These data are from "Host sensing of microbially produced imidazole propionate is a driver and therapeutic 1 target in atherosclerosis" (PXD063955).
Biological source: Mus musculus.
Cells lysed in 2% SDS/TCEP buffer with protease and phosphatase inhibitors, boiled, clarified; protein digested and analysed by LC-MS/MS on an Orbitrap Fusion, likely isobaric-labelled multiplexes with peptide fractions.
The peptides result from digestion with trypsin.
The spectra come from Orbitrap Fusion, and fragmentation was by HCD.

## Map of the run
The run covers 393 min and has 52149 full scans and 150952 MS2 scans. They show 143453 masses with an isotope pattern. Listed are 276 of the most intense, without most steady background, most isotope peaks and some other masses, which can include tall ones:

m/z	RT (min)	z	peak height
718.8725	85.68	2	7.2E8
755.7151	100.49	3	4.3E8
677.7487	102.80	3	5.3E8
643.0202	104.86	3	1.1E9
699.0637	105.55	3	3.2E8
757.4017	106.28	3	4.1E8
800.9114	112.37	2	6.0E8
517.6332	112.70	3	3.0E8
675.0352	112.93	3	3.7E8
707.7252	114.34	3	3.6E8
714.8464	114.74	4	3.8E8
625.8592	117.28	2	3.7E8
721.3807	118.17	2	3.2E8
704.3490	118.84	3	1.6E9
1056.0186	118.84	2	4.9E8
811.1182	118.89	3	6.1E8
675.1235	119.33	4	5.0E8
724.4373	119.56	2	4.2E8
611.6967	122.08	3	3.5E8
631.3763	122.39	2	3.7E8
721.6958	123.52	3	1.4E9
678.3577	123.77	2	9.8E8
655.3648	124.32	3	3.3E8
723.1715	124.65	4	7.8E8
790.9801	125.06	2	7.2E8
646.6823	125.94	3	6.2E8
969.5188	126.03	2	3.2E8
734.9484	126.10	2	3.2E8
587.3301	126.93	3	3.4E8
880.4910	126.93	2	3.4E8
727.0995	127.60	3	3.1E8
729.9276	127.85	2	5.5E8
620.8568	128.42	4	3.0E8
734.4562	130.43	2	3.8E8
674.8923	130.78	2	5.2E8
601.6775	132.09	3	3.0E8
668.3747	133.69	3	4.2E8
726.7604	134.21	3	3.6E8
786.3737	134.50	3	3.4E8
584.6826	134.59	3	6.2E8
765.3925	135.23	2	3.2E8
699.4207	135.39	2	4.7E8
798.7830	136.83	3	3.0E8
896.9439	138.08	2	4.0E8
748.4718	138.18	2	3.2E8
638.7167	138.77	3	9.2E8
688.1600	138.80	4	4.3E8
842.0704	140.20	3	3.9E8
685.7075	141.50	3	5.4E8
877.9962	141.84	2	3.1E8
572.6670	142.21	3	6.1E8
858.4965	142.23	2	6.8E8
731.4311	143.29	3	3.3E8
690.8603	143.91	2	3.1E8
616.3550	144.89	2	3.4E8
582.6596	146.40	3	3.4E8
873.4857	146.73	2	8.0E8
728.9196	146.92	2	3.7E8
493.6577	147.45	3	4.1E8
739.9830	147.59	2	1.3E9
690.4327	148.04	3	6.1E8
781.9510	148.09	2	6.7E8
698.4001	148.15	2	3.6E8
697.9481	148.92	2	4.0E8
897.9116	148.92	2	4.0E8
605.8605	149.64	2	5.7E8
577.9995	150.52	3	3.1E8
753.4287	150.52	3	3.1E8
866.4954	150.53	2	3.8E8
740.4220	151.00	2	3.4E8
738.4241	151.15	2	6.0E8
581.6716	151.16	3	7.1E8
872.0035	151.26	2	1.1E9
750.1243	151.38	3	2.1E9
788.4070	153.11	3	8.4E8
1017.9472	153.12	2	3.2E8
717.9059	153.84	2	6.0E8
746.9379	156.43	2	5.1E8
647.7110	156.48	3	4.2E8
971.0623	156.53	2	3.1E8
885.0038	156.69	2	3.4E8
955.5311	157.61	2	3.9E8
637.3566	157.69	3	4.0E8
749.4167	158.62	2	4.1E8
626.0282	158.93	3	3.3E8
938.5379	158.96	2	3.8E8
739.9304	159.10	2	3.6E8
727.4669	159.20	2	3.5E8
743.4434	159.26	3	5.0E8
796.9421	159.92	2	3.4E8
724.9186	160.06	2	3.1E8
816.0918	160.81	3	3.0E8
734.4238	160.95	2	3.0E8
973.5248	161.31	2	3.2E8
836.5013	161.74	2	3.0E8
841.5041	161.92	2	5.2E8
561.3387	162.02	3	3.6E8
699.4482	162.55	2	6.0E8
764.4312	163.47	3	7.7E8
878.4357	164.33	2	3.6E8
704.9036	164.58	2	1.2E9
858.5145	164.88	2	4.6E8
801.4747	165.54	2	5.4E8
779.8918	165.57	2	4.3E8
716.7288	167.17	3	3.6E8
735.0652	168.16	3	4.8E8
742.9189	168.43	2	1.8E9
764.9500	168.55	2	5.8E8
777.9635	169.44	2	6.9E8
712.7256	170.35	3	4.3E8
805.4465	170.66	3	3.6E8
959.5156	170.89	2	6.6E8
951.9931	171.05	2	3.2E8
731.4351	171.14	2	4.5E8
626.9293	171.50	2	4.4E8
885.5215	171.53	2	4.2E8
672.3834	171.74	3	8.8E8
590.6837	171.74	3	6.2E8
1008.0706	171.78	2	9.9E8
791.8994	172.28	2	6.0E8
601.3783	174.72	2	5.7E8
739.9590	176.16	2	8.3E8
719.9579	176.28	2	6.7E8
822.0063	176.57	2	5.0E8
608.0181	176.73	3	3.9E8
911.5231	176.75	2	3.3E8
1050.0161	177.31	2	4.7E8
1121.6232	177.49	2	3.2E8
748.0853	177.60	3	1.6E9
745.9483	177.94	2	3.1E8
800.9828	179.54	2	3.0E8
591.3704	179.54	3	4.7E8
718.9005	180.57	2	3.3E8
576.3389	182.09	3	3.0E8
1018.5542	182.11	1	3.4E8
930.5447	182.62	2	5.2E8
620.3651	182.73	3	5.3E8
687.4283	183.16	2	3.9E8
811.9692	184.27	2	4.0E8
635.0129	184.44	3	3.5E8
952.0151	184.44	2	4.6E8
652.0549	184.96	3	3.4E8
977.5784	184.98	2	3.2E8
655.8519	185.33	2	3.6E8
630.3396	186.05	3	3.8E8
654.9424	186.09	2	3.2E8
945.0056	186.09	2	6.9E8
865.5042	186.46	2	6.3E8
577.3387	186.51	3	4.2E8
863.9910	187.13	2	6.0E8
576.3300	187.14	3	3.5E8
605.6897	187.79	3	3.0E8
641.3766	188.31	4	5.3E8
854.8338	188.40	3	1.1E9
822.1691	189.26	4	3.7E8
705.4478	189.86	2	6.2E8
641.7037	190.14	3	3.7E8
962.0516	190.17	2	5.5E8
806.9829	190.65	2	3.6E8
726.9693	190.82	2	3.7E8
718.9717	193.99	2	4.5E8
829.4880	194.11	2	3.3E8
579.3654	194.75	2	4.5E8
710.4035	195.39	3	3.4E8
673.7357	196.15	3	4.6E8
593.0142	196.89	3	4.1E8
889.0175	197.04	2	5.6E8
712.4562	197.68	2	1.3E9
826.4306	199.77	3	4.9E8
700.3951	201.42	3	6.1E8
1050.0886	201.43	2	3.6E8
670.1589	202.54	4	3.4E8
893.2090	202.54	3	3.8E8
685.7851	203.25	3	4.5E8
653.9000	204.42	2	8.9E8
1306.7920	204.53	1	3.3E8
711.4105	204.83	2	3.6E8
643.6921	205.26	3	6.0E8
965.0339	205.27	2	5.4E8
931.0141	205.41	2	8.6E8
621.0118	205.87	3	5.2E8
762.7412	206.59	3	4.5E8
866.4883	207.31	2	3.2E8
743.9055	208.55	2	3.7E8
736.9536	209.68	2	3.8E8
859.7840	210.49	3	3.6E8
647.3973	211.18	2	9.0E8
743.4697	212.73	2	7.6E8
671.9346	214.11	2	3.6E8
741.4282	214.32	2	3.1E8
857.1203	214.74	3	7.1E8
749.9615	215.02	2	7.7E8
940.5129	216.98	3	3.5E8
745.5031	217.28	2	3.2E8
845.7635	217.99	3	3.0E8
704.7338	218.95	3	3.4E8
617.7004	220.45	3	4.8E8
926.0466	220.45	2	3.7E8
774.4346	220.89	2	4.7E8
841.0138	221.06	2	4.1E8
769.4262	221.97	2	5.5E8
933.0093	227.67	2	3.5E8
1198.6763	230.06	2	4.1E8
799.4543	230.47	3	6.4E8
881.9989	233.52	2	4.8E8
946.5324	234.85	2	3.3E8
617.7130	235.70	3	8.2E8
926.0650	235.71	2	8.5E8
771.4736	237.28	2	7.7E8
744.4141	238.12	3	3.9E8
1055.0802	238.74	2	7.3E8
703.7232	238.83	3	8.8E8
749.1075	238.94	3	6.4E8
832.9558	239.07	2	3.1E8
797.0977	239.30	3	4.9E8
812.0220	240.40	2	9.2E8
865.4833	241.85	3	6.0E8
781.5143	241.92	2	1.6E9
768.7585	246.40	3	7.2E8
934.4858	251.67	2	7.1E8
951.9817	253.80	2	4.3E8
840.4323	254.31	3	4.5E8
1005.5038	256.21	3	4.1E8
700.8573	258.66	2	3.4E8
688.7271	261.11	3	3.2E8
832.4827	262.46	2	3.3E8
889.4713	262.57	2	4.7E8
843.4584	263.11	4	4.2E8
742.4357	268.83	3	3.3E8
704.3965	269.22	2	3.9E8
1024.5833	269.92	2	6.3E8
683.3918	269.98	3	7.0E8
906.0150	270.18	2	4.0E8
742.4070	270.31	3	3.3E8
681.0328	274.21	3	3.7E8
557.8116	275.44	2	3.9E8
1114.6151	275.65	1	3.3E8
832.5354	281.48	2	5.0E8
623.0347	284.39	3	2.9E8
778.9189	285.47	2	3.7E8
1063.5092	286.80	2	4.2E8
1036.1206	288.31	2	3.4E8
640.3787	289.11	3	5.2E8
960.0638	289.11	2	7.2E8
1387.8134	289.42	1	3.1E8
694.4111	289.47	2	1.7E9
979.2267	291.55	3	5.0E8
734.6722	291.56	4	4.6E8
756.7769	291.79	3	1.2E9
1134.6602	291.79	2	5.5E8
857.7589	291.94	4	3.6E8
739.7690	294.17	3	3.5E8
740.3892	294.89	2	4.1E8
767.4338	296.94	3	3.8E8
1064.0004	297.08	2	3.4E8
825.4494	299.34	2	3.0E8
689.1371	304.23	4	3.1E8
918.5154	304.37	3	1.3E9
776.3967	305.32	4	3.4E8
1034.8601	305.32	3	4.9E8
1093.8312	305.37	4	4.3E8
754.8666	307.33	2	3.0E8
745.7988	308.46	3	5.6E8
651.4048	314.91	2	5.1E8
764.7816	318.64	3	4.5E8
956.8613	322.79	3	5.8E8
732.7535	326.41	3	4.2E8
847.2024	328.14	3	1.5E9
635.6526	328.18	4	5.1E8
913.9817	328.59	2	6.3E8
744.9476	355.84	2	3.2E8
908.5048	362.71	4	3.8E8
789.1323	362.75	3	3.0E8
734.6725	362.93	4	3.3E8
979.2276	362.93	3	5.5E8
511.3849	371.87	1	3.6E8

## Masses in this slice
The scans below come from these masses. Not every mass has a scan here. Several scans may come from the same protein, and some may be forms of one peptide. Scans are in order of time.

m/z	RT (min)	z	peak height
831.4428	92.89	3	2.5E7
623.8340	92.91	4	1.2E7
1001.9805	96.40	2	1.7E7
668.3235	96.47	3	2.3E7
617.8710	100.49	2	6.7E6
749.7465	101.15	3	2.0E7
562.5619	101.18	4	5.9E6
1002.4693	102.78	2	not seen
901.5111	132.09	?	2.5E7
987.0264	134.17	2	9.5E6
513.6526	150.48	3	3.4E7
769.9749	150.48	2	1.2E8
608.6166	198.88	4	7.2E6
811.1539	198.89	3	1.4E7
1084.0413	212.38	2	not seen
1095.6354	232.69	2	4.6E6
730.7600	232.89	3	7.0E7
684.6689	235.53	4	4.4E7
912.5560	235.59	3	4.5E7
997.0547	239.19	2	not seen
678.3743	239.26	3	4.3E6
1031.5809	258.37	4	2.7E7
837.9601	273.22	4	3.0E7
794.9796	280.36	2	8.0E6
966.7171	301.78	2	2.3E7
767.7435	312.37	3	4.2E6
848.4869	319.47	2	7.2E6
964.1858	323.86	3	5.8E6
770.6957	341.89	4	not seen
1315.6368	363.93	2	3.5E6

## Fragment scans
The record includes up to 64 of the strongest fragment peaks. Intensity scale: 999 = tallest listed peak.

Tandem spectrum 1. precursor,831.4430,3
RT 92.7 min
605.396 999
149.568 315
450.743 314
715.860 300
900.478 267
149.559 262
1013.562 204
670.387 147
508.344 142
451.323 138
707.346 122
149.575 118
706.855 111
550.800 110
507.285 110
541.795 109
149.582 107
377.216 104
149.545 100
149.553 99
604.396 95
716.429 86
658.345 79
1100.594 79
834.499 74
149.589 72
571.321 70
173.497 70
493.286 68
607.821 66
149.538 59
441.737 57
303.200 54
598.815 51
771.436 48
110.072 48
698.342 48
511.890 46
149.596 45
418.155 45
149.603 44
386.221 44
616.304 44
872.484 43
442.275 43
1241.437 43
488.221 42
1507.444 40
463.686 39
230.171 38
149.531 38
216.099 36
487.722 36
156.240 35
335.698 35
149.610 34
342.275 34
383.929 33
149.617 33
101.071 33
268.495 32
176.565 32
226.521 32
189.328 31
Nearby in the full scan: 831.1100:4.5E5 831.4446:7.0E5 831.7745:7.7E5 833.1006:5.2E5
Peak assignments:
m/z 451.32: y1 +K(+304.21)
m/z 508.34: y2 +G
m/z 605.40: y3 +P
m/z 303.20: y3^2
m/z 834.50: y5 +TQ
m/z 442.28: b1 +(+304.21)-H
m/z 571.32: b2 +E
m/z 670.39: b3 +V
m/z 335.70: b3^2
m/z 771.44: b4 +T
m/z 386.22: b4^2
m/z 900.48: b5 +E
m/z 450.74: b5^2
m/z 1013.56: b6 +I
m/z 507.29: b6^2
m/z 1100.59: b7 +S
m/z 550.80: b7^2
m/z 607.82: b8^2 +N
m/z 658.35: b9^2 +T
m/z 715.86: b10^2 +D
m/z 716.43: y4-NH3
m/z 377.22: b4-H2O^2
m/z 441.74: b5-H2O^2
m/z 541.80: b7-H2O^2
m/z 598.82: b8-H2O^2
m/z 706.86: b10-H2O^2
m/z 707.35: b10-NH3^2
m/z 872.48: a5
m/z 216.10: internal-NT
m/z 101.07: immonium Q
m/z 110.07: immonium H
Matches: {"(+304.21)-HEVTEISNTDVETQPGK(+304.21)": 0.99}

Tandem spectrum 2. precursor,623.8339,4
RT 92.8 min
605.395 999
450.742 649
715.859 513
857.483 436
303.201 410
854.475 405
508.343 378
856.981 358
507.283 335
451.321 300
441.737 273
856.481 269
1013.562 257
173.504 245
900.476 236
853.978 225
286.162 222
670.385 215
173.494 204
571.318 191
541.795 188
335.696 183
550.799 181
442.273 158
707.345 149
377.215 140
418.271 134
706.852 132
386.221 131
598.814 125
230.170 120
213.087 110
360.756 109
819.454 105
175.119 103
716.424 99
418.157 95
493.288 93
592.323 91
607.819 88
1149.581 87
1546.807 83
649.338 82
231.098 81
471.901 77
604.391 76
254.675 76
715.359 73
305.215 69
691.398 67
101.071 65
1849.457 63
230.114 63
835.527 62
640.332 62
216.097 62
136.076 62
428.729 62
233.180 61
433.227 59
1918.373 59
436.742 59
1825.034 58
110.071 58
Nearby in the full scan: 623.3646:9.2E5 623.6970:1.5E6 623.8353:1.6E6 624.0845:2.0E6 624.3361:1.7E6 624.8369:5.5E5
Same neutral mass as scan 1, in a different charge state and at about the same time. Shared peaks include that scan's b6^2, b7^2, b8^2, b10^2, y1, y2, y3 and y3^2.
Peak assignments:
m/z 451.32: y1 +K(+304.21)
m/z 508.34: y2 +G
m/z 254.68: y2^2
m/z 605.40: y3 +P
m/z 303.20: y3^2
m/z 442.27: b1 +(+304.21)-H
m/z 571.32: b2 +E
m/z 286.16: b2^2
m/z 670.39: b3 +V
m/z 335.70: b3^2
m/z 386.22: b4^2 +T
m/z 900.48: b5 +E
m/z 450.74: b5^2
m/z 1013.56: b6 +I
m/z 507.28: b6^2
m/z 550.80: b7^2 +S
m/z 607.82: b8^2 +N
m/z 715.86: b10^2 +TD
m/z 716.42: y4-NH3
m/z 377.22: b4-H2O^2
m/z 441.74: b5-H2O^2
m/z 541.80: b7-H2O^2
m/z 598.81: b8-H2O^2
m/z 649.34: b9-H2O^2
m/z 706.85: b10-H2O^2
m/z 707.35: b10-NH3^2
m/z 213.09: internal-TE-H2O
m/z 216.10: internal-NT
m/z 230.11: internal-TQ
m/z 231.10: internal-TE
m/z 418.16: internal-SNTD
m/z 101.07: immonium Q
m/z 110.07: immonium H
m/z 305.22: tag ion
Matches: {"(+304.21)-HEVTEISNTDVETQPGK(+304.21)": 0.99}

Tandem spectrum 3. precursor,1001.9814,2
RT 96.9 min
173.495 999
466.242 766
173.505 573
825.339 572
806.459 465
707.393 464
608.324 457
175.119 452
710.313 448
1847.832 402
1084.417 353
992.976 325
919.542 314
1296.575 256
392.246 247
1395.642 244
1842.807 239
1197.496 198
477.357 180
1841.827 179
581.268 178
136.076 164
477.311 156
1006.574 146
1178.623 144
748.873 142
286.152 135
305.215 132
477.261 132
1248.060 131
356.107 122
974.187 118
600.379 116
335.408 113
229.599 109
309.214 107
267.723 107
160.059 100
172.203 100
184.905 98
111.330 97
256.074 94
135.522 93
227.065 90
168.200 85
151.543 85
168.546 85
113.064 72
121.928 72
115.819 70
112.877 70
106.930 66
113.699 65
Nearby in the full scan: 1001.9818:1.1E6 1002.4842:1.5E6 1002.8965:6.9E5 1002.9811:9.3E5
Peak assignments:
m/z 175.12: y1 +R
m/z 466.24: y3 +YQ
m/z 581.27: y4 +D
m/z 710.31: y5 +E
m/z 825.34: y6 +D
m/z 1084.42: y9 +SGD
m/z 1197.50: y10 +L
m/z 1296.58: y11 +V
m/z 1395.64: y12 +V
m/z 392.25: b1 +(+304.21)-S
m/z 608.32: b3 +SE
m/z 707.39: b4 +V
m/z 806.46: b5 +V
m/z 919.54: b6 +L
m/z 1006.57: b7 +S
m/z 1178.62: b9 +GD
m/z 286.15: y2-NH3
m/z 992.98: p-H2O^2
m/z 136.08: immonium Y
m/z 305.22: tag ion
Matches: {"(+304.21)-SSEVVLSGDDEDYQR": 0.99}

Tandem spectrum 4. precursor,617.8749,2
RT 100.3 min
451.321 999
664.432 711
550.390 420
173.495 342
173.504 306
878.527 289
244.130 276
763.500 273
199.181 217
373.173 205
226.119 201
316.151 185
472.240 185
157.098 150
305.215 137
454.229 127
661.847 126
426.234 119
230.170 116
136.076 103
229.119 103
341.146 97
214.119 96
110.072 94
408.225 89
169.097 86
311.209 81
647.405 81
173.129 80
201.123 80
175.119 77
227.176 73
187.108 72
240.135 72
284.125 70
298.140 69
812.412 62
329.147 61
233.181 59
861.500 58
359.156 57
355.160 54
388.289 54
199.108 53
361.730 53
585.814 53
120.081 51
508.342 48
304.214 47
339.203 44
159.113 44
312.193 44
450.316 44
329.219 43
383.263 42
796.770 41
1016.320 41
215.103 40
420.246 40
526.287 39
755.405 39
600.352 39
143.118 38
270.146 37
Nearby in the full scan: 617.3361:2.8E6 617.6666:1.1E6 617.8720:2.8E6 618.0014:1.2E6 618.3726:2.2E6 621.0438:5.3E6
Peak assignments:
m/z 451.32: y1 +K(+304.21)
m/z 550.39: y2 +V
m/z 664.43: y3 +N
m/z 763.50: y4 +V
m/z 878.53: y5 +D
m/z 157.10: b2 +VG
m/z 244.13: b3 +S
m/z 472.24: b5 +LD
m/z 647.41: y3-NH3
m/z 861.50: y5-NH3
m/z 226.12: b3-H2O
m/z 339.20: b4-H2O
m/z 454.23: b5-H2O
m/z 173.13: internal-SL-CO
m/z 187.11: internal-DV-CO
m/z 201.12: internal-SL
m/z 214.12: internal-VN
m/z 215.10: internal-DV
m/z 229.12: internal-LD
m/z 298.14: internal-SLD-H2O
m/z 316.15: internal-SLD
m/z 329.15: internal-DVN
m/z 373.17: internal-GSLD
m/z 305.22: tag ion
Matches: {"VGSLDVNVK(+304.21)": 0.90}

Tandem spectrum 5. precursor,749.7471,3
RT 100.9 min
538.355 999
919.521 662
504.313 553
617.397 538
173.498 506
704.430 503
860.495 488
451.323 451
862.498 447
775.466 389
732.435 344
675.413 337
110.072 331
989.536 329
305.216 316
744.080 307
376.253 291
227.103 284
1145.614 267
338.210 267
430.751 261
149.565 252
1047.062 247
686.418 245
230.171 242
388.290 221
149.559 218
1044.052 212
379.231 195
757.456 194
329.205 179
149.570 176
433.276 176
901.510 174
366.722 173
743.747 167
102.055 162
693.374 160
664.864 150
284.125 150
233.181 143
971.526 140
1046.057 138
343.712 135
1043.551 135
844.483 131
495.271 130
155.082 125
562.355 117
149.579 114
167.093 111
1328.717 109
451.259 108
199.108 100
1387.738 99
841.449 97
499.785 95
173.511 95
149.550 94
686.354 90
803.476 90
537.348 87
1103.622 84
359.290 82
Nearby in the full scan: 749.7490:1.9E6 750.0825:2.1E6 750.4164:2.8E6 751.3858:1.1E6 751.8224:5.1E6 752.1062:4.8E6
Peak assignments:
m/z 451.32: y1 +K(+304.21)
m/z 538.36: y2 +S
m/z 675.41: y3 +H
m/z 338.21: y3^2
m/z 732.44: y4 +G
m/z 366.72: y4^2
m/z 803.48: y5 +A
m/z 860.50: y6 +G
m/z 430.75: y6^2
m/z 989.54: y7 +E
m/z 495.27: y7^2
m/z 1328.72: y10 +PEL
m/z 664.86: y10^2
m/z 693.37: y11^2 +G
m/z 376.25: b1 +(+304.21)-A
m/z 433.28: b2 +G
m/z 504.31: b3 +A
m/z 617.40: b4 +I
m/z 704.43: b5 +S
m/z 775.47: b6 +A
m/z 862.50: b7 +S
m/z 919.52: b8 +G
m/z 1145.61: b10 +PE
m/z 1387.74: b12 +LE
m/z 329.21: y3-H2O^2
m/z 971.53: y7-H2O
m/z 686.42: b5-H2O
m/z 757.46: b6-H2O
m/z 844.48: b7-H2O
m/z 901.51: b8-H2O
m/z 743.75: p-H2O^3
m/z 744.08: p-NH3^3
m/z 155.08: internal-GP
m/z 199.11: internal-PE-CO
m/z 227.10: internal-PE
m/z 284.13: internal-GPE
m/z 102.06: immonium E
m/z 110.07: immonium H
m/z 305.22: tag ion
Matches: {"(+304.21)-AGAISASGPELEGAGHSK(+304.21)": 0.99}

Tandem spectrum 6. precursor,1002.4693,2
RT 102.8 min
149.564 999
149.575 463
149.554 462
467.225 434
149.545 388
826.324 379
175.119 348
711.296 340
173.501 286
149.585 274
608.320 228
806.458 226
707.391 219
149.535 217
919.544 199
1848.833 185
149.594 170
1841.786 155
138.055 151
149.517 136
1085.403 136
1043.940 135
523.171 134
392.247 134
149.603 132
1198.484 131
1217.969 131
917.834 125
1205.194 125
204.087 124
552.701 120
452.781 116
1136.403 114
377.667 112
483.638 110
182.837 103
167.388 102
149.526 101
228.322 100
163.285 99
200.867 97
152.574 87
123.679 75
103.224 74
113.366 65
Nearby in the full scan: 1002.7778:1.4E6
Against scan 3, the neutral mass is about 0.98 Da heavier. The peaks in common include that scan's b1, b3, b4, b5, b6 and y1. Moved by the same mass: that scan's y3 to 467.23, y5 to 711.30, y6 to 826.32, y9 to 1085.40, y10 to 1198.48.
Peak assignments:
m/z 175.12: y1 +R
m/z 467.23: y3 +YQ(+0.98)
m/z 711.30: y5 +ED
m/z 826.32: y6 +D
m/z 1085.40: y9 +SGD
m/z 1198.48: y10 +L
m/z 392.25: b1 +(+304.21)-S
m/z 608.32: b3 +SE
m/z 707.39: b4 +V
m/z 806.46: b5 +V
m/z 919.54: b6 +L
m/z 523.17: internal-DEDY
Matches: {"(+304.21)-SSEVVLSGDDEDYQ(+0.98)R": 0.98}

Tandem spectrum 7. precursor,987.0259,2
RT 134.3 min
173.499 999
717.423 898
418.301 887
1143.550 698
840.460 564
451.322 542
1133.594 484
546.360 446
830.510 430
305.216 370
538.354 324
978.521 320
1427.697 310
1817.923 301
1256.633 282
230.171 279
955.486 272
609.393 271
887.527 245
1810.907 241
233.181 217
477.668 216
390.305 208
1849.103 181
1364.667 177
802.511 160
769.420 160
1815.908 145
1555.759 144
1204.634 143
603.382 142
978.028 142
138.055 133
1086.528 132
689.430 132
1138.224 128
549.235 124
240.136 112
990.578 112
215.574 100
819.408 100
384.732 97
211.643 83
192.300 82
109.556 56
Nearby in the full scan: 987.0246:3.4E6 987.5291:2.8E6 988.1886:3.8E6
Peak assignments:
m/z 451.32: y1 +K(+304.21)
m/z 538.35: y2 +S
m/z 609.39: y3 +A
m/z 769.42: y4 +C(+57.02)
m/z 840.46: y5 +A
m/z 955.49: y6 +D
m/z 1086.53: y7 +M
m/z 1143.55: y8 +G
m/z 1256.63: y9 +I
m/z 1427.70: y11 +GN
m/z 1555.76: y12 +Q
m/z 418.30: b1 +(+304.21)-L
m/z 546.36: b2 +Q
m/z 603.38: b3 +G
m/z 717.42: b4 +N
m/z 830.51: b5 +I
m/z 887.53: b6 +G
m/z 1133.59: b8 +MD
m/z 1204.63: b9 +A
m/z 1364.67: b10 +C(+57.02)
m/z 390.31: a1
m/z 689.43: a4
m/z 802.51: a5
m/z 978.03: p-H2O^2
m/z 978.52: p-NH3^2
m/z 305.22: tag ion
Matches: {"(+304.21)-LQGNIGMDAC(+57.02)ASK(+304.21)": 0.99}

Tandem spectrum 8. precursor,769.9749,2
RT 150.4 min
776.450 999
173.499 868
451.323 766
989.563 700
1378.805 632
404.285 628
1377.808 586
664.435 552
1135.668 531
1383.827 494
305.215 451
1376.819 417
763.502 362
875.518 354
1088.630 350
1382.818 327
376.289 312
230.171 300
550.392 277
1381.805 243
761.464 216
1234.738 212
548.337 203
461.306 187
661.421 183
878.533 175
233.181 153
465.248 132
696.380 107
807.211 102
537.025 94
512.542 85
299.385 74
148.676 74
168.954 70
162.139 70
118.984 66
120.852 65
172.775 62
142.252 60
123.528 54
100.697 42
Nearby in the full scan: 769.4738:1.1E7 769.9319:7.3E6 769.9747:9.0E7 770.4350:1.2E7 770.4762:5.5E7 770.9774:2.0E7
Against scan 4, the neutral mass is about 304.20 Da heavier. Shared peaks include that scan's y1, y2, y3, y4 and y5. Moved by the same mass: that scan's b2 to 461.31, b3 to 548.34, b5 to 776.45.
Peak assignments:
m/z 451.32: y1 +K(+304.21)
m/z 550.39: y2 +V
m/z 664.44: y3 +N
m/z 763.50: y4 +V
m/z 878.53: y5 +D
m/z 1135.67: y8 +GSL
m/z 404.29: b1 +(+304.21)-V
m/z 461.31: b2 +G
m/z 548.34: b3 +S
m/z 661.42: b4 +L
m/z 776.45: b5 +D
m/z 875.52: b6 +V
m/z 989.56: b7 +N
m/z 1088.63: b8 +V
m/z 376.29: a1
m/z 761.46: p-NH3^2
m/z 305.22: tag ion
Matches: {"(+304.21)-VGSLDVNVK(+304.21)": 0.99}

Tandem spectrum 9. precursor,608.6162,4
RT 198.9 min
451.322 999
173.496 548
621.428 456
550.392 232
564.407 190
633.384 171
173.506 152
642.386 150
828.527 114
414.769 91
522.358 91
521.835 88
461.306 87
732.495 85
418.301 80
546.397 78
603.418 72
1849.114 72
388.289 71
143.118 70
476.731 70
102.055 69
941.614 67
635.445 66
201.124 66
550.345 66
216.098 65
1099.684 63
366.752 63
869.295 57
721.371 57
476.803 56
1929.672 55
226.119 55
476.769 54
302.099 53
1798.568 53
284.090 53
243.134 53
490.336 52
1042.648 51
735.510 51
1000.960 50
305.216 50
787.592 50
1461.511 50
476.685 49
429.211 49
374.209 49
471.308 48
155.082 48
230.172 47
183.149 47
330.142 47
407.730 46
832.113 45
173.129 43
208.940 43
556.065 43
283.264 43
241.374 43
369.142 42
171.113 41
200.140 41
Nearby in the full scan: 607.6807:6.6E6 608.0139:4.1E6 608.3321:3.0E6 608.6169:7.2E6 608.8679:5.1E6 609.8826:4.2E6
Peak assignments:
m/z 451.32: y1 +K(+304.21)
m/z 564.41: y2 +L
m/z 621.43: y3 +G
m/z 546.40: b2 +LK(+304.21)
m/z 603.42: b3 +G
m/z 828.53: b5 +PQ
m/z 414.77: b5^2
m/z 941.61: b6 +I
m/z 471.31: b6^2
m/z 521.84: b7^2 +T
m/z 1099.68: b8 +G
m/z 550.35: b8^2
m/z 642.39: b10^2 +PS
m/z 633.38: b10-H2O^2
m/z 143.12: internal-LG-CO
m/z 155.08: internal-GP
m/z 171.11: internal-LG
m/z 173.13: internal-SL-CO
m/z 201.12: internal-SL
m/z 226.12: internal-PQ
m/z 243.13: internal-LE
m/z 284.09: internal-EGD-H2O
m/z 302.10: internal-EGD
m/z 490.34: internal-K(+304.21)G
m/z 102.06: immonium E
m/z 305.22: tag ion
Matches: {"LK(+304.21)GPQITGPSLEGDLGLK(+304.21)": 0.99}

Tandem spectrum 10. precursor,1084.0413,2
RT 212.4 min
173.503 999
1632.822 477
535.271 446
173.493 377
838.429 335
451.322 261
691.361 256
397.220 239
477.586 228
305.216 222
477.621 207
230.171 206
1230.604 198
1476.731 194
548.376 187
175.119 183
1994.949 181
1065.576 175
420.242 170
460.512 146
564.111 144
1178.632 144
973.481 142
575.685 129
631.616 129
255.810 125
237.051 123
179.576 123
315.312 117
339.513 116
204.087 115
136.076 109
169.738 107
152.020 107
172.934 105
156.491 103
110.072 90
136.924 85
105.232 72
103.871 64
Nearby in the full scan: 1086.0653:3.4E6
Peak assignments:
m/z 175.12: y1 +R
m/z 1230.60: y11
m/z 1476.73: y13 +FV
m/z 1632.82: y15 +GV
m/z 420.24: b1 +(+304.21)-D
m/z 535.27: b2 +D
m/z 691.36: b4 +GV
m/z 838.43: b5 +F
m/z 397.22: y4-NH3
m/z 305.22: tag ion
Matches: {"(+304.21)-DDGVFVQEVMQNSPAAR": 0.90}

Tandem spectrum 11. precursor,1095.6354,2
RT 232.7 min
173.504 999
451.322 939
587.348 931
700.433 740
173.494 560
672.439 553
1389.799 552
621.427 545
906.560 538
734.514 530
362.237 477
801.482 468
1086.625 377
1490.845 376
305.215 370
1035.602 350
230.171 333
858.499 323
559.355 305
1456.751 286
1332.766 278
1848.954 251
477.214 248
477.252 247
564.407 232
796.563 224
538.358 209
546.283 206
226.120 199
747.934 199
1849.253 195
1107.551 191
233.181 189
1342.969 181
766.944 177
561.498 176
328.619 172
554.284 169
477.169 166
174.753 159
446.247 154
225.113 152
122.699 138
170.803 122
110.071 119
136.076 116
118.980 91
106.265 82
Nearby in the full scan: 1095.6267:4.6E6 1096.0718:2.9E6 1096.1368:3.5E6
Against scan 9, the neutral mass is about 241.18 Da lighter. Shared peaks include scan 9's y1, y2 and y3. Moved by the same mass: scan 9's b3 to 362.24 (b1 here), b5 to 587.35 (b3 here), b6 to 700.43 (b4 here), b8 to 858.50 (b6 here).
Peak assignments:
m/z 451.32: y1 +K(+304.21)
m/z 564.41: y2 +L
m/z 621.43: y3 +G
m/z 734.51: y4 +L
m/z 906.56: y6 +GD
m/z 1035.60: y7 +E
m/z 1332.77: y10 +PSL
m/z 1389.80: y11 +G
m/z 1490.85: y12 +T
m/z 362.24: b1 +(+304.21)-G
m/z 587.35: b3 +PQ
m/z 700.43: b4 +I
m/z 801.48: b5 +T
m/z 858.50: b6 +G
m/z 1456.75: b12
m/z 559.36: a3
m/z 672.44: a4
m/z 1086.63: p-H2O^2
m/z 226.12: internal-PQ
m/z 305.22: tag ion
Matches: {"(+304.21)-GPQITGPSLEGDLGLK(+304.21)": 0.99}

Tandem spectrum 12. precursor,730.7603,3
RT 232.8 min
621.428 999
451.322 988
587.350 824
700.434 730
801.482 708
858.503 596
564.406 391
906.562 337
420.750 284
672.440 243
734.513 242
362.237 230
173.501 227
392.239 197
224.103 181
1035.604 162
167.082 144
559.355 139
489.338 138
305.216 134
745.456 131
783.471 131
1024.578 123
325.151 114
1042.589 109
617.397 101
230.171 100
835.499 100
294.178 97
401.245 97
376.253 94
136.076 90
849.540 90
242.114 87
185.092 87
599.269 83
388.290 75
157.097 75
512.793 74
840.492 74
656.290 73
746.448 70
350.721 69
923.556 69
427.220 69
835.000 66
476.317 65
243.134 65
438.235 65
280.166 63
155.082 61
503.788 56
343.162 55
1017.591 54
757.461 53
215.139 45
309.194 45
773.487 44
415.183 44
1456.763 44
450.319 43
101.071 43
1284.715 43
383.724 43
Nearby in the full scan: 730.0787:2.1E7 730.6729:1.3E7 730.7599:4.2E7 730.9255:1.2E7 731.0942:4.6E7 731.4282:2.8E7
The same neutral mass as scan 11, in a different charge state and at about the same time. Shared peaks include that scan's b6, b12, y1, y2, y3, y4, y6 and y7.
Peak assignments:
m/z 451.32: y1 +K(+304.21)
m/z 564.41: y2 +L
m/z 621.43: y3 +G
m/z 734.51: y4 +L
m/z 849.54: y5 +D
m/z 906.56: y6 +G
m/z 1035.60: y7 +E
m/z 362.24: b1 +(+304.21)-G
m/z 587.35: b3 +PQ
m/z 700.43: b4 +I
m/z 801.48: b5 +T
m/z 858.50: b6 +G
m/z 1042.59: b8 +PS
m/z 1284.72: b10 +LE
m/z 1456.76: b12 +GD
m/z 1017.59: y7-H2O
m/z 783.47: b5-H2O
m/z 840.49: b6-H2O
m/z 1024.58: b8-H2O
m/z 559.36: a3
m/z 672.44: a4
m/z 773.49: a5
m/z 155.08: internal-GP
m/z 157.10: internal-PS-CO
m/z 167.08: internal-PS-H2O
m/z 185.09: internal-PS
m/z 215.14: internal-IT
m/z 224.10: internal-GPS-H2O
m/z 242.11: internal-GPS
m/z 243.13: internal-LE
m/z 343.16: internal-TGPS
m/z 415.18: internal-LEGD
m/z 427.22: internal-PSLE
m/z 599.27: internal-PSLEGD
m/z 101.07: immonium Q
m/z 305.22: tag ion
Matches: {"(+304.21)-GPQITGPSLEGDLGLK(+304.21)": 0.99}

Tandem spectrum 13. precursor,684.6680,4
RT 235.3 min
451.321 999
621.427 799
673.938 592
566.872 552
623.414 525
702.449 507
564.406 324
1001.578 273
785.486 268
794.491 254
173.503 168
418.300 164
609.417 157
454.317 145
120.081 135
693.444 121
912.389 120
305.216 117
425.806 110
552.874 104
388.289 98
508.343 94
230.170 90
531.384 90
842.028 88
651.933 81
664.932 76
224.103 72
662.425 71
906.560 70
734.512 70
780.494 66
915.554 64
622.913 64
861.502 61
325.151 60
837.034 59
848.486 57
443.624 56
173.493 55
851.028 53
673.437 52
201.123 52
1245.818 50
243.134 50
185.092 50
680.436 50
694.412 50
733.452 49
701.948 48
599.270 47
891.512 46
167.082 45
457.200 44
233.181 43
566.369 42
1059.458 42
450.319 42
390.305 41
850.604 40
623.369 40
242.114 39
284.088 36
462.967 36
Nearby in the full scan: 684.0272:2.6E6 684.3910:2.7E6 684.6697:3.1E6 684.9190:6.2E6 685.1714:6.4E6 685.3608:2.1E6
Relative to scan 9, this peptide measures about 304.21 Da heavier. Recurring here: that scan's y1, y2 and y3. Moved by the same mass, divided by the ion's charge: scan 9's b2 to 850.60, b5^2 to 566.87, b6 to 1245.82, b6^2 to 623.41, b7^2 to 673.94.
Peak assignments:
m/z 451.32: y1 +K(+304.21)
m/z 564.41: y2 +L
m/z 621.43: y3 +G
m/z 734.51: y4 +L
m/z 906.56: y6 +GD
m/z 418.30: b1 +(+304.21)-L
m/z 850.60: b2 +K(+304.21)
m/z 425.81: b2^2
m/z 454.32: b3^2 +G
m/z 566.87: b5^2 +PQ
m/z 1245.82: b6 +I
m/z 623.41: b6^2
m/z 673.94: b7^2 +T
m/z 702.45: b8^2 +G
m/z 794.49: b10^2 +PS
m/z 851.03: b11^2 +L
m/z 915.55: b12^2 +E
m/z 1001.58: b14^2 +GD
m/z 664.93: b7-H2O^2
m/z 693.44: b8-H2O^2
m/z 785.49: b10-H2O^2
m/z 842.03: b11-H2O^2
m/z 390.31: a1
m/z 167.08: internal-PS-H2O
m/z 185.09: internal-PS
m/z 201.12: internal-SL
m/z 224.10: internal-GPS-H2O
m/z 242.11: internal-GPS
m/z 243.13: internal-LE
m/z 599.27: internal-PSLEGD
m/z 305.22: tag ion
Matches: {"(+304.21)-LK(+304.21)GPQITGPSLEGDLGLK(+304.21)": 0.99}

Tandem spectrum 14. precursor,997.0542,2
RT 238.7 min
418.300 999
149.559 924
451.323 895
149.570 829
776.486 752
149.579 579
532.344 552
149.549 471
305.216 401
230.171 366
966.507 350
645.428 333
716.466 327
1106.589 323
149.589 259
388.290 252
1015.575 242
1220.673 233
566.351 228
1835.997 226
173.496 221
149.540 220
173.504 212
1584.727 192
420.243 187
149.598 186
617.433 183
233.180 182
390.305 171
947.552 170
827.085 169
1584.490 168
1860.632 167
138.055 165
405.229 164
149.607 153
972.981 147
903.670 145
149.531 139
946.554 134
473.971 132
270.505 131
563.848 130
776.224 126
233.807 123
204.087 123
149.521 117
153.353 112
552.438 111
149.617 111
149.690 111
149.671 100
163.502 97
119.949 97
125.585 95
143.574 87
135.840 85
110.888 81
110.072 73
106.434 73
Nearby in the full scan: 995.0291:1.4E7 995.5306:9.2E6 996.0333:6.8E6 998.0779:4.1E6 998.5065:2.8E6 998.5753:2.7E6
Peak assignments: -
Matches: unknown

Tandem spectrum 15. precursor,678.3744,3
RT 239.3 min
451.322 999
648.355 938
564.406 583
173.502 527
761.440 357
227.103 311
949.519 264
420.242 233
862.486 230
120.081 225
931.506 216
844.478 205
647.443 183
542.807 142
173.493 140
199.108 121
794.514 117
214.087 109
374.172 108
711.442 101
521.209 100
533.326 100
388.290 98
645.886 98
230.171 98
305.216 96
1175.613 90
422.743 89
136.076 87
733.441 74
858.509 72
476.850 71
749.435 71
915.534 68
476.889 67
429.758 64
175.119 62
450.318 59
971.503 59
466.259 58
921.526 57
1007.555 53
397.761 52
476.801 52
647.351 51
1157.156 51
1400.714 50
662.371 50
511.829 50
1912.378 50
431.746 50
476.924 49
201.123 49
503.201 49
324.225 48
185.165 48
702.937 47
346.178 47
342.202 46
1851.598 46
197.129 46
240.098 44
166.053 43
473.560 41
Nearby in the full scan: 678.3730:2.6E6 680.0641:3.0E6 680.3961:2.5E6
Peak assignments:
m/z 451.32: y1 +K(+304.21)
m/z 564.41: y2 +I
m/z 711.44: y3 +M(+15.99)
m/z 858.51: y4 +F
m/z 429.76: y4^2
m/z 542.81: y6^2 +PE
m/z 420.24: b1 +(+304.21)-D
m/z 533.33: b2 +I
m/z 648.36: b3 +D
m/z 761.44: b4 +I
m/z 862.49: b5 +T
m/z 949.52: b6 +S
m/z 1175.61: b8 +PE
m/z 647.44: y3-CH4SO
m/z 794.51: y4-CH4SO
m/z 397.76: y4-CH4SO^2
m/z 844.48: b5-H2O
m/z 931.51: b6-H2O
m/z 733.44: a4
m/z 921.53: a6
m/z 199.11: internal-PE-CO
m/z 227.10: internal-PE
m/z 342.20: internal-IDI
m/z 374.17: internal-PEF
m/z 521.21: internal-PEFM(+15.99)
m/z 120.08: immonium F
m/z 305.22: tag ion
Matches: {"(+304.21)-DIDITSPEFM(+15.99)IK(+304.21)": 0.99}

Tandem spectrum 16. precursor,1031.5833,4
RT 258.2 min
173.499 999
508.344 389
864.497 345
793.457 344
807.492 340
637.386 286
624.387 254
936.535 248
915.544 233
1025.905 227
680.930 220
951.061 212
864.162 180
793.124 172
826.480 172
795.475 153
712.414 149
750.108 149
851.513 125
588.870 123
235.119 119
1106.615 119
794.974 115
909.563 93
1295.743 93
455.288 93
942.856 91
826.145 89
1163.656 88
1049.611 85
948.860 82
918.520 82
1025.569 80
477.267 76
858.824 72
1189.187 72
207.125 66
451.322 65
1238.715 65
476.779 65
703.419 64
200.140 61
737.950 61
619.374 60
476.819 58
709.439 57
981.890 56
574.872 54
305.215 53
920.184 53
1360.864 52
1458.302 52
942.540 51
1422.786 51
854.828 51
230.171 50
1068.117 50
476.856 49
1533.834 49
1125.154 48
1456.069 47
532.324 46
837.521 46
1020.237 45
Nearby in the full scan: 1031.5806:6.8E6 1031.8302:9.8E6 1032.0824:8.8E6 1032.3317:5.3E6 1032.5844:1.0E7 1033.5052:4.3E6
Peak assignments:
m/z 451.32: y1 +K(+304.21)
m/z 508.34: y2 +G
m/z 637.39: y3 +E
m/z 807.49: y5 +GL
m/z 936.54: y6 +E
m/z 1049.61: y7 +I
m/z 1163.66: y8 +N
m/z 477.27: b2 +(+304.21)-GD
m/z 909.56: b3 +K(+304.21)
m/z 455.29: b3^2
m/z 532.32: b5^2 +PG
m/z 588.87: b6^2 +L
m/z 624.39: b7^2 +A
m/z 680.93: b8^2 +I
m/z 709.44: b9^2 +G
m/z 737.95: b10^2 +G
m/z 794.97: b11^2 +N
m/z 851.51: b12^2 +I
m/z 915.54: b13^2 +Q
m/z 951.06: b14^2 +A
m/z 1068.12: b16^2 +PH
m/z 712.41: b16^3
m/z 750.11: b17^3 +L
m/z 1189.19: b18^2 +E
m/z 793.12: b18^3
m/z 1238.72: b19^2 +V
m/z 826.15: b19^3
m/z 1295.74: b20^2 +N
m/z 864.16: b20^3
m/z 1025.57: b25^3
m/z 619.37: y3-H2O
m/z 918.52: y6-H2O
m/z 942.54: b14-NH3^2
m/z 1422.79: b23-NH3^2
m/z 207.13: internal-PH-CO
m/z 235.12: internal-PH
m/z 305.22: tag ion
m/z 793.46: b18^3 13C
m/z 795.48: b11^2 13C
m/z 826.48: b19^3 13C
m/z 864.50: b20^3 13C
m/z 1025.91: b25^3 13C
Matches: {"(+304.21)-GDK(+304.21)PGLAIGGNIQAPHLEVNPSSVNIEGLEGK(+304.21)": 0.99}

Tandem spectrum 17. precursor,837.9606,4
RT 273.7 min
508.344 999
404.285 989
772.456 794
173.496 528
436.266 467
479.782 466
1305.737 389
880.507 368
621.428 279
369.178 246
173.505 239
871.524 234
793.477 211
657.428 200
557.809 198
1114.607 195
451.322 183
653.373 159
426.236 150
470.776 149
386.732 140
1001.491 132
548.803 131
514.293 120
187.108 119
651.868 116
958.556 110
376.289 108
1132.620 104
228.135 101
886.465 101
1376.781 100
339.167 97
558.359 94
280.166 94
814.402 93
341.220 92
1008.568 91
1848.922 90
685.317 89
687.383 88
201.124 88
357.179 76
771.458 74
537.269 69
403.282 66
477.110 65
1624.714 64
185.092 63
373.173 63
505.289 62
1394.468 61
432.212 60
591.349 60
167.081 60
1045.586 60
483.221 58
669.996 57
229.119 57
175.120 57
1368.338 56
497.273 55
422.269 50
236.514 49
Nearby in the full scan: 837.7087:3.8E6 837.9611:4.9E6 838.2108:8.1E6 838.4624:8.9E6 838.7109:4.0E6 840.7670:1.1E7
Peak assignments:
m/z 451.32: y1 +K(+304.21)
m/z 508.34: y2 +G
m/z 621.43: y3 +I
m/z 793.48: y5 +GD
m/z 880.51: y6 +S
m/z 1008.57: y7 +Q
m/z 1305.74: y10 +PSL
m/z 653.37: y10^2
m/z 1376.78: y11 +A
m/z 404.29: b1 +(+304.21)-V
m/z 558.36: b3 +PG
m/z 657.43: b4 +V
m/z 772.46: b5 +D
m/z 871.52: b6 +V
m/z 958.56: b7 +S
m/z 1045.59: b8 +S
m/z 1132.62: b9 +S
m/z 1114.61: b9-H2O
m/z 376.29: a1
m/z 167.08: internal-PS-H2O
m/z 185.09: internal-PS
m/z 187.11: internal-VS
m/z 201.12: internal-SL
m/z 228.14: internal-VQ
m/z 229.12: internal-VE
m/z 339.17: internal-EVQ-H2O
m/z 357.18: internal-EVQ
m/z 369.18: internal-PGVD
m/z 373.17: internal-GSVE
m/z 426.24: internal-PSLQ
Matches: {"(+304.21)-VPGVDVSSSLGAGSVEVQAPSLQSGDIGK(+304.21)": 0.99}

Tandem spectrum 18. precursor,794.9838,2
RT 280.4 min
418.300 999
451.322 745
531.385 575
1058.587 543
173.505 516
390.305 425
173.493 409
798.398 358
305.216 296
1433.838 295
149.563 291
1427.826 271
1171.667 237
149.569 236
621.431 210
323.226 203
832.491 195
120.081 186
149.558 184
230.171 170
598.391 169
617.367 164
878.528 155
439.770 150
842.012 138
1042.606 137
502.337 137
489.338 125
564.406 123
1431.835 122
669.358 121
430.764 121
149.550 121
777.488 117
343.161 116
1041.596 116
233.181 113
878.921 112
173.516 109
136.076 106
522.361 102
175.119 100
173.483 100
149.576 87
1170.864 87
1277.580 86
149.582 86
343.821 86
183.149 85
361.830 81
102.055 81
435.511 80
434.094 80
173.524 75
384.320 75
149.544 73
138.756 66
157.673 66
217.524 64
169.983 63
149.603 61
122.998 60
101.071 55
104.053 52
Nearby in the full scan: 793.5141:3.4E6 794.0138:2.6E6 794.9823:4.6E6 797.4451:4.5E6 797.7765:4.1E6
Peak assignments:
m/z 451.32: y1 +K(+304.21)
m/z 598.39: y2 +F
m/z 832.49: y4 +SF
m/z 1058.59: y6 +PE
m/z 1171.67: y7 +L
m/z 418.30: b1 +(+304.21)-I
m/z 531.39: b2 +L
m/z 390.31: a1
m/z 102.06: immonium E
m/z 120.08: immonium F
m/z 305.22: tag ion
Matches: {"(+304.21)-ILPESFFK(+304.21)": 0.60, "anything else": 0.40}

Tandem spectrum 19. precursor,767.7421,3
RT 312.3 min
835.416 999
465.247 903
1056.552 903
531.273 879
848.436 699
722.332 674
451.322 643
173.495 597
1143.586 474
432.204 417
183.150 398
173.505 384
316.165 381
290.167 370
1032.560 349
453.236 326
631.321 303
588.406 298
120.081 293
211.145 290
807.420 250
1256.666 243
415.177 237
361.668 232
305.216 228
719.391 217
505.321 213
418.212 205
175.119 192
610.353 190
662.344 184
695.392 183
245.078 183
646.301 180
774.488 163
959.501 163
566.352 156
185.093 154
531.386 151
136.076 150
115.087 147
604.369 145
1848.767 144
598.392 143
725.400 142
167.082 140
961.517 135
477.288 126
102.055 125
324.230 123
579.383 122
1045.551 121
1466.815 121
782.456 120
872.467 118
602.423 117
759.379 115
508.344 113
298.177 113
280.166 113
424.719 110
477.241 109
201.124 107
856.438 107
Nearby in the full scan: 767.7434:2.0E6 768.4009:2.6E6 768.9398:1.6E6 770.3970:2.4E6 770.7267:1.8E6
Peak assignments:
m/z 175.12: y1 +R
m/z 432.20: y3 +PC(+57.02)
m/z 531.27: y4 +V
m/z 646.30: y5 +D
m/z 759.38: y6 +L
m/z 872.47: y7 +L
m/z 959.50: y8 +S
m/z 1056.55: y9 +P
m/z 1143.59: y10 +S
m/z 1256.67: y11 +L
m/z 1466.82: y13 +PL
m/z 465.25: b1 +(+304.21)-C(+57.02)
m/z 722.33: b3 +PC(+57.02)
m/z 835.42: b4 +L
m/z 1045.55: b6 +PL
m/z 415.18: y3-NH3
m/z 725.40: y13-NH3^2
m/z 807.42: a4
m/z 280.17: internal-LSP-H2O
m/z 298.18: internal-LSP
m/z 324.23: internal-LPL
m/z 305.22: tag ion
Matches: {"(+304.21)-C(+57.02)PC(+57.02)LPLLSPSLLDVPC(+57.02)R": 0.99}

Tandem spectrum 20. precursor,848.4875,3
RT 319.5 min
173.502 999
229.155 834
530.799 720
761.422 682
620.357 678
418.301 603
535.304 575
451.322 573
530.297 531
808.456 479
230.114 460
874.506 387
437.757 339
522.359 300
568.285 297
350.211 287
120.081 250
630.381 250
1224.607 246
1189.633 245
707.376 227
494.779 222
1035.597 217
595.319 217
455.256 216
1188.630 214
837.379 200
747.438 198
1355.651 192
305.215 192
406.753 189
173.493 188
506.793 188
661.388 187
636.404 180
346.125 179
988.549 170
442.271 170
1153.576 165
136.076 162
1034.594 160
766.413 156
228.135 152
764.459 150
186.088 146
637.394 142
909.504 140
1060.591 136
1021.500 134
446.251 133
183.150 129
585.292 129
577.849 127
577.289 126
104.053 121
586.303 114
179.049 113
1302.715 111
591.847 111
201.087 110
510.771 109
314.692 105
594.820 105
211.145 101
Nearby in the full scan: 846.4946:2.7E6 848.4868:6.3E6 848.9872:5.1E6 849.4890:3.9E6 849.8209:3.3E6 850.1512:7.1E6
Peak assignments:
m/z 451.32: y1 +K(+304.21)
m/z 522.36: y2 +A
m/z 637.39: y3 +D
m/z 442.27: y5^2 +VF
m/z 506.79: y6^2 +E
m/z 120.08: immonium F
Matches: {"(+304.21)-EIQWK(+304.21)THEVFDAK(+304.21)": 0.40, "anything else": 0.60}

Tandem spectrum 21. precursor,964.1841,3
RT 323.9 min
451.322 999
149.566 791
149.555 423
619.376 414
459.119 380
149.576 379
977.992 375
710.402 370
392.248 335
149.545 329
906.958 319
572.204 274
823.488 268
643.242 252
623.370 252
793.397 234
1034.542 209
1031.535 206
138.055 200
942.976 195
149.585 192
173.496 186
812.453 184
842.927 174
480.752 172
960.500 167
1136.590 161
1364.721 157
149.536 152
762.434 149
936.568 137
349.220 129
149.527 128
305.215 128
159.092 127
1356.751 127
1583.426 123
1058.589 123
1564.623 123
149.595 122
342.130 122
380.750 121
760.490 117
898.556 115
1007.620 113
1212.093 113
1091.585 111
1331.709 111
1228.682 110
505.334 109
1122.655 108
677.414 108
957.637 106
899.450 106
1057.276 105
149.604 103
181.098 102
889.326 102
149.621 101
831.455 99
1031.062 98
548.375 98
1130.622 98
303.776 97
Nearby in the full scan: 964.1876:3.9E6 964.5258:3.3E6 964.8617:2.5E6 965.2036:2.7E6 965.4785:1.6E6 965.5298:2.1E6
Peak assignments: -
Matches: unknown

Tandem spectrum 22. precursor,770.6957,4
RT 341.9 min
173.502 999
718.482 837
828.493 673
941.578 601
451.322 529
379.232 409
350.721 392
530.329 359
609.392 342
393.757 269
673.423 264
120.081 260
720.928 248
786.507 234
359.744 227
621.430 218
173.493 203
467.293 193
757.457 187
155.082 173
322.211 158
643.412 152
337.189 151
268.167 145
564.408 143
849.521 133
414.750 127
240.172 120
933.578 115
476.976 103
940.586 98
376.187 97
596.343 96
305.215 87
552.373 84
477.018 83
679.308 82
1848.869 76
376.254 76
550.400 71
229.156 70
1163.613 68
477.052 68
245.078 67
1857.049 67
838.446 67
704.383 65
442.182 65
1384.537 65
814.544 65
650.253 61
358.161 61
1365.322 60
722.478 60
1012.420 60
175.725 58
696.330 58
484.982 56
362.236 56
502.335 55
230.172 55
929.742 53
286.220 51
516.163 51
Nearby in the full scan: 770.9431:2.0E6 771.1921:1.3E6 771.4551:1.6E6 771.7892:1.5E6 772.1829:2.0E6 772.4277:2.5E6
Peak assignments:
m/z 451.32: y1 +K(+304.21)
m/z 564.41: y2 +I
m/z 621.43: y3 +G
m/z 718.48: y4 +P
m/z 359.74: y4^2
m/z 849.52: y5 +M
m/z 362.24: b1 +(+304.21)-G
m/z 530.33: b3 +PA
m/z 643.41: b4 +I
m/z 757.46: b6 +GG
m/z 828.49: b7 +A
m/z 941.58: b8 +L
m/z 502.34: a3
m/z 268.17: internal-LPG
m/z 596.34: internal-PGISIQ
m/z 305.22: tag ion
Matches: {"(+304.21)-GPAIGGALPGISIQGPQGNLQMPGIK(+304.21)": 0.90}

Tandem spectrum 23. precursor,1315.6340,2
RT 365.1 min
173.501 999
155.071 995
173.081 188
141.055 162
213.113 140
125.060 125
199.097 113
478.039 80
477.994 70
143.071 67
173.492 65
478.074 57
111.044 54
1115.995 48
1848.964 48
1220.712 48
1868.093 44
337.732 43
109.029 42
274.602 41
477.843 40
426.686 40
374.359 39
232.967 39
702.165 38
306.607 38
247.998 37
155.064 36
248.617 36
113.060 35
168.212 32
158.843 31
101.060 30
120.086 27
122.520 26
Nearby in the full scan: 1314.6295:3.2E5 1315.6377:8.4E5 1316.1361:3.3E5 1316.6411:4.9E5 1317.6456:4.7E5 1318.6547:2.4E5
Peak assignments: -
Matches: unknown

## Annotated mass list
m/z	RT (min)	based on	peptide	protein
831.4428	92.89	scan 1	(+304.21)-HEVTEISNTDVETQPGK(+304.21)	Ahnak
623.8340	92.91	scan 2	(+304.21)-HEVTEISNTDVETQPGK(+304.21)	Ahnak
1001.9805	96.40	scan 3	(+304.21)-SSEVVLSGDDEDYQR	Ahnak
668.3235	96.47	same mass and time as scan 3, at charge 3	(+304.21)-SSEVVLSGDDEDYQR	Ahnak
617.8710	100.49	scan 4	VGSLDVNVK(+304.21)	Ahnak
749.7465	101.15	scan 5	(+304.21)-AGAISASGPELEGAGHSK(+304.21)	Ahnak
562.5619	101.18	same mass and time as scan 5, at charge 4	(+304.21)-AGAISASGPELEGAGHSK(+304.21)	Ahnak
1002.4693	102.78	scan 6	(+304.21)-SSEVVLSGDDEDYQ(+0.98)R	Ahnak
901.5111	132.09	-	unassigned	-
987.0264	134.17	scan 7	(+304.21)-LQGNIGMDAC(+57.02)ASK(+304.21)	Ahnak
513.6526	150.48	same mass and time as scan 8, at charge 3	(+304.21)-VGSLDVNVK(+304.21)	Ahnak
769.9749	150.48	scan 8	(+304.21)-VGSLDVNVK(+304.21)	Ahnak
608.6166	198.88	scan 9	LK(+304.21)GPQITGPSLEGDLGLK(+304.21)	Ahnak
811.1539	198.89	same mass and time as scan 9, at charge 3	LK(+304.21)GPQITGPSLEGDLGLK(+304.21)	Ahnak
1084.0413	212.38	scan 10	(+304.21)-DDGVFVQEVMQNSPAAR	Ahnak
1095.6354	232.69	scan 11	(+304.21)-GPQITGPSLEGDLGLK(+304.21)	Ahnak
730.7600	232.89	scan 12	(+304.21)-GPQITGPSLEGDLGLK(+304.21)	Ahnak
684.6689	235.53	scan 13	(+304.21)-LK(+304.21)GPQITGPSLEGDLGLK(+304.21)	Ahnak
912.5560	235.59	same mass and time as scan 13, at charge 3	(+304.21)-LK(+304.21)GPQITGPSLEGDLGLK(+304.21)	Ahnak
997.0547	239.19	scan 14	unassigned	-
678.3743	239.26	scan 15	(+304.21)-DIDITSPEFM(+15.99)IK(+304.21)	Ahnak
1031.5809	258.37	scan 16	(+304.21)-GDK(+304.21)PGLAIGGNIQAPHLEVNPSSVNIEGLEGK(+304.21)	Ahnak
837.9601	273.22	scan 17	(+304.21)-VPGVDVSSSLGAGSVEVQAPSLQSGDIGK(+304.21)	Ahnak
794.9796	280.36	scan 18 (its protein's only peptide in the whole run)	(+304.21)-ILPESFFK(+304.21) (uncertain)	Wwtr1, if the peptide is right (rests on one peptide)
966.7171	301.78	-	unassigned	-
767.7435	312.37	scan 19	(+304.21)-C(+57.02)PC(+57.02)LPLLSPSLLDVPC(+57.02)R	Agl
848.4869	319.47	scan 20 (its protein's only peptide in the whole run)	(+304.21)-EIQWK(+304.21)THEVFDAK(+304.21) (only a guess)	Lepr, if the peptide is right (rests on one peptide)
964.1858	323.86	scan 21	unassigned	-
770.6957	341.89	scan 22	(+304.21)-GPAIGGALPGISIQGPQGNLQMPGIK(+304.21)	a variant or close relative of Ahnak
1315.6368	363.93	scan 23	unassigned	-

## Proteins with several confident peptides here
- Scans 1, 2, 3, 4, 5, 6, 7, 8, 9, 10, 11, 12, 13, 15, 16, 17 and 22: 12 peptides of AHNAK nucleoprotein (Ahnak, E9Q616) or of its close relatives.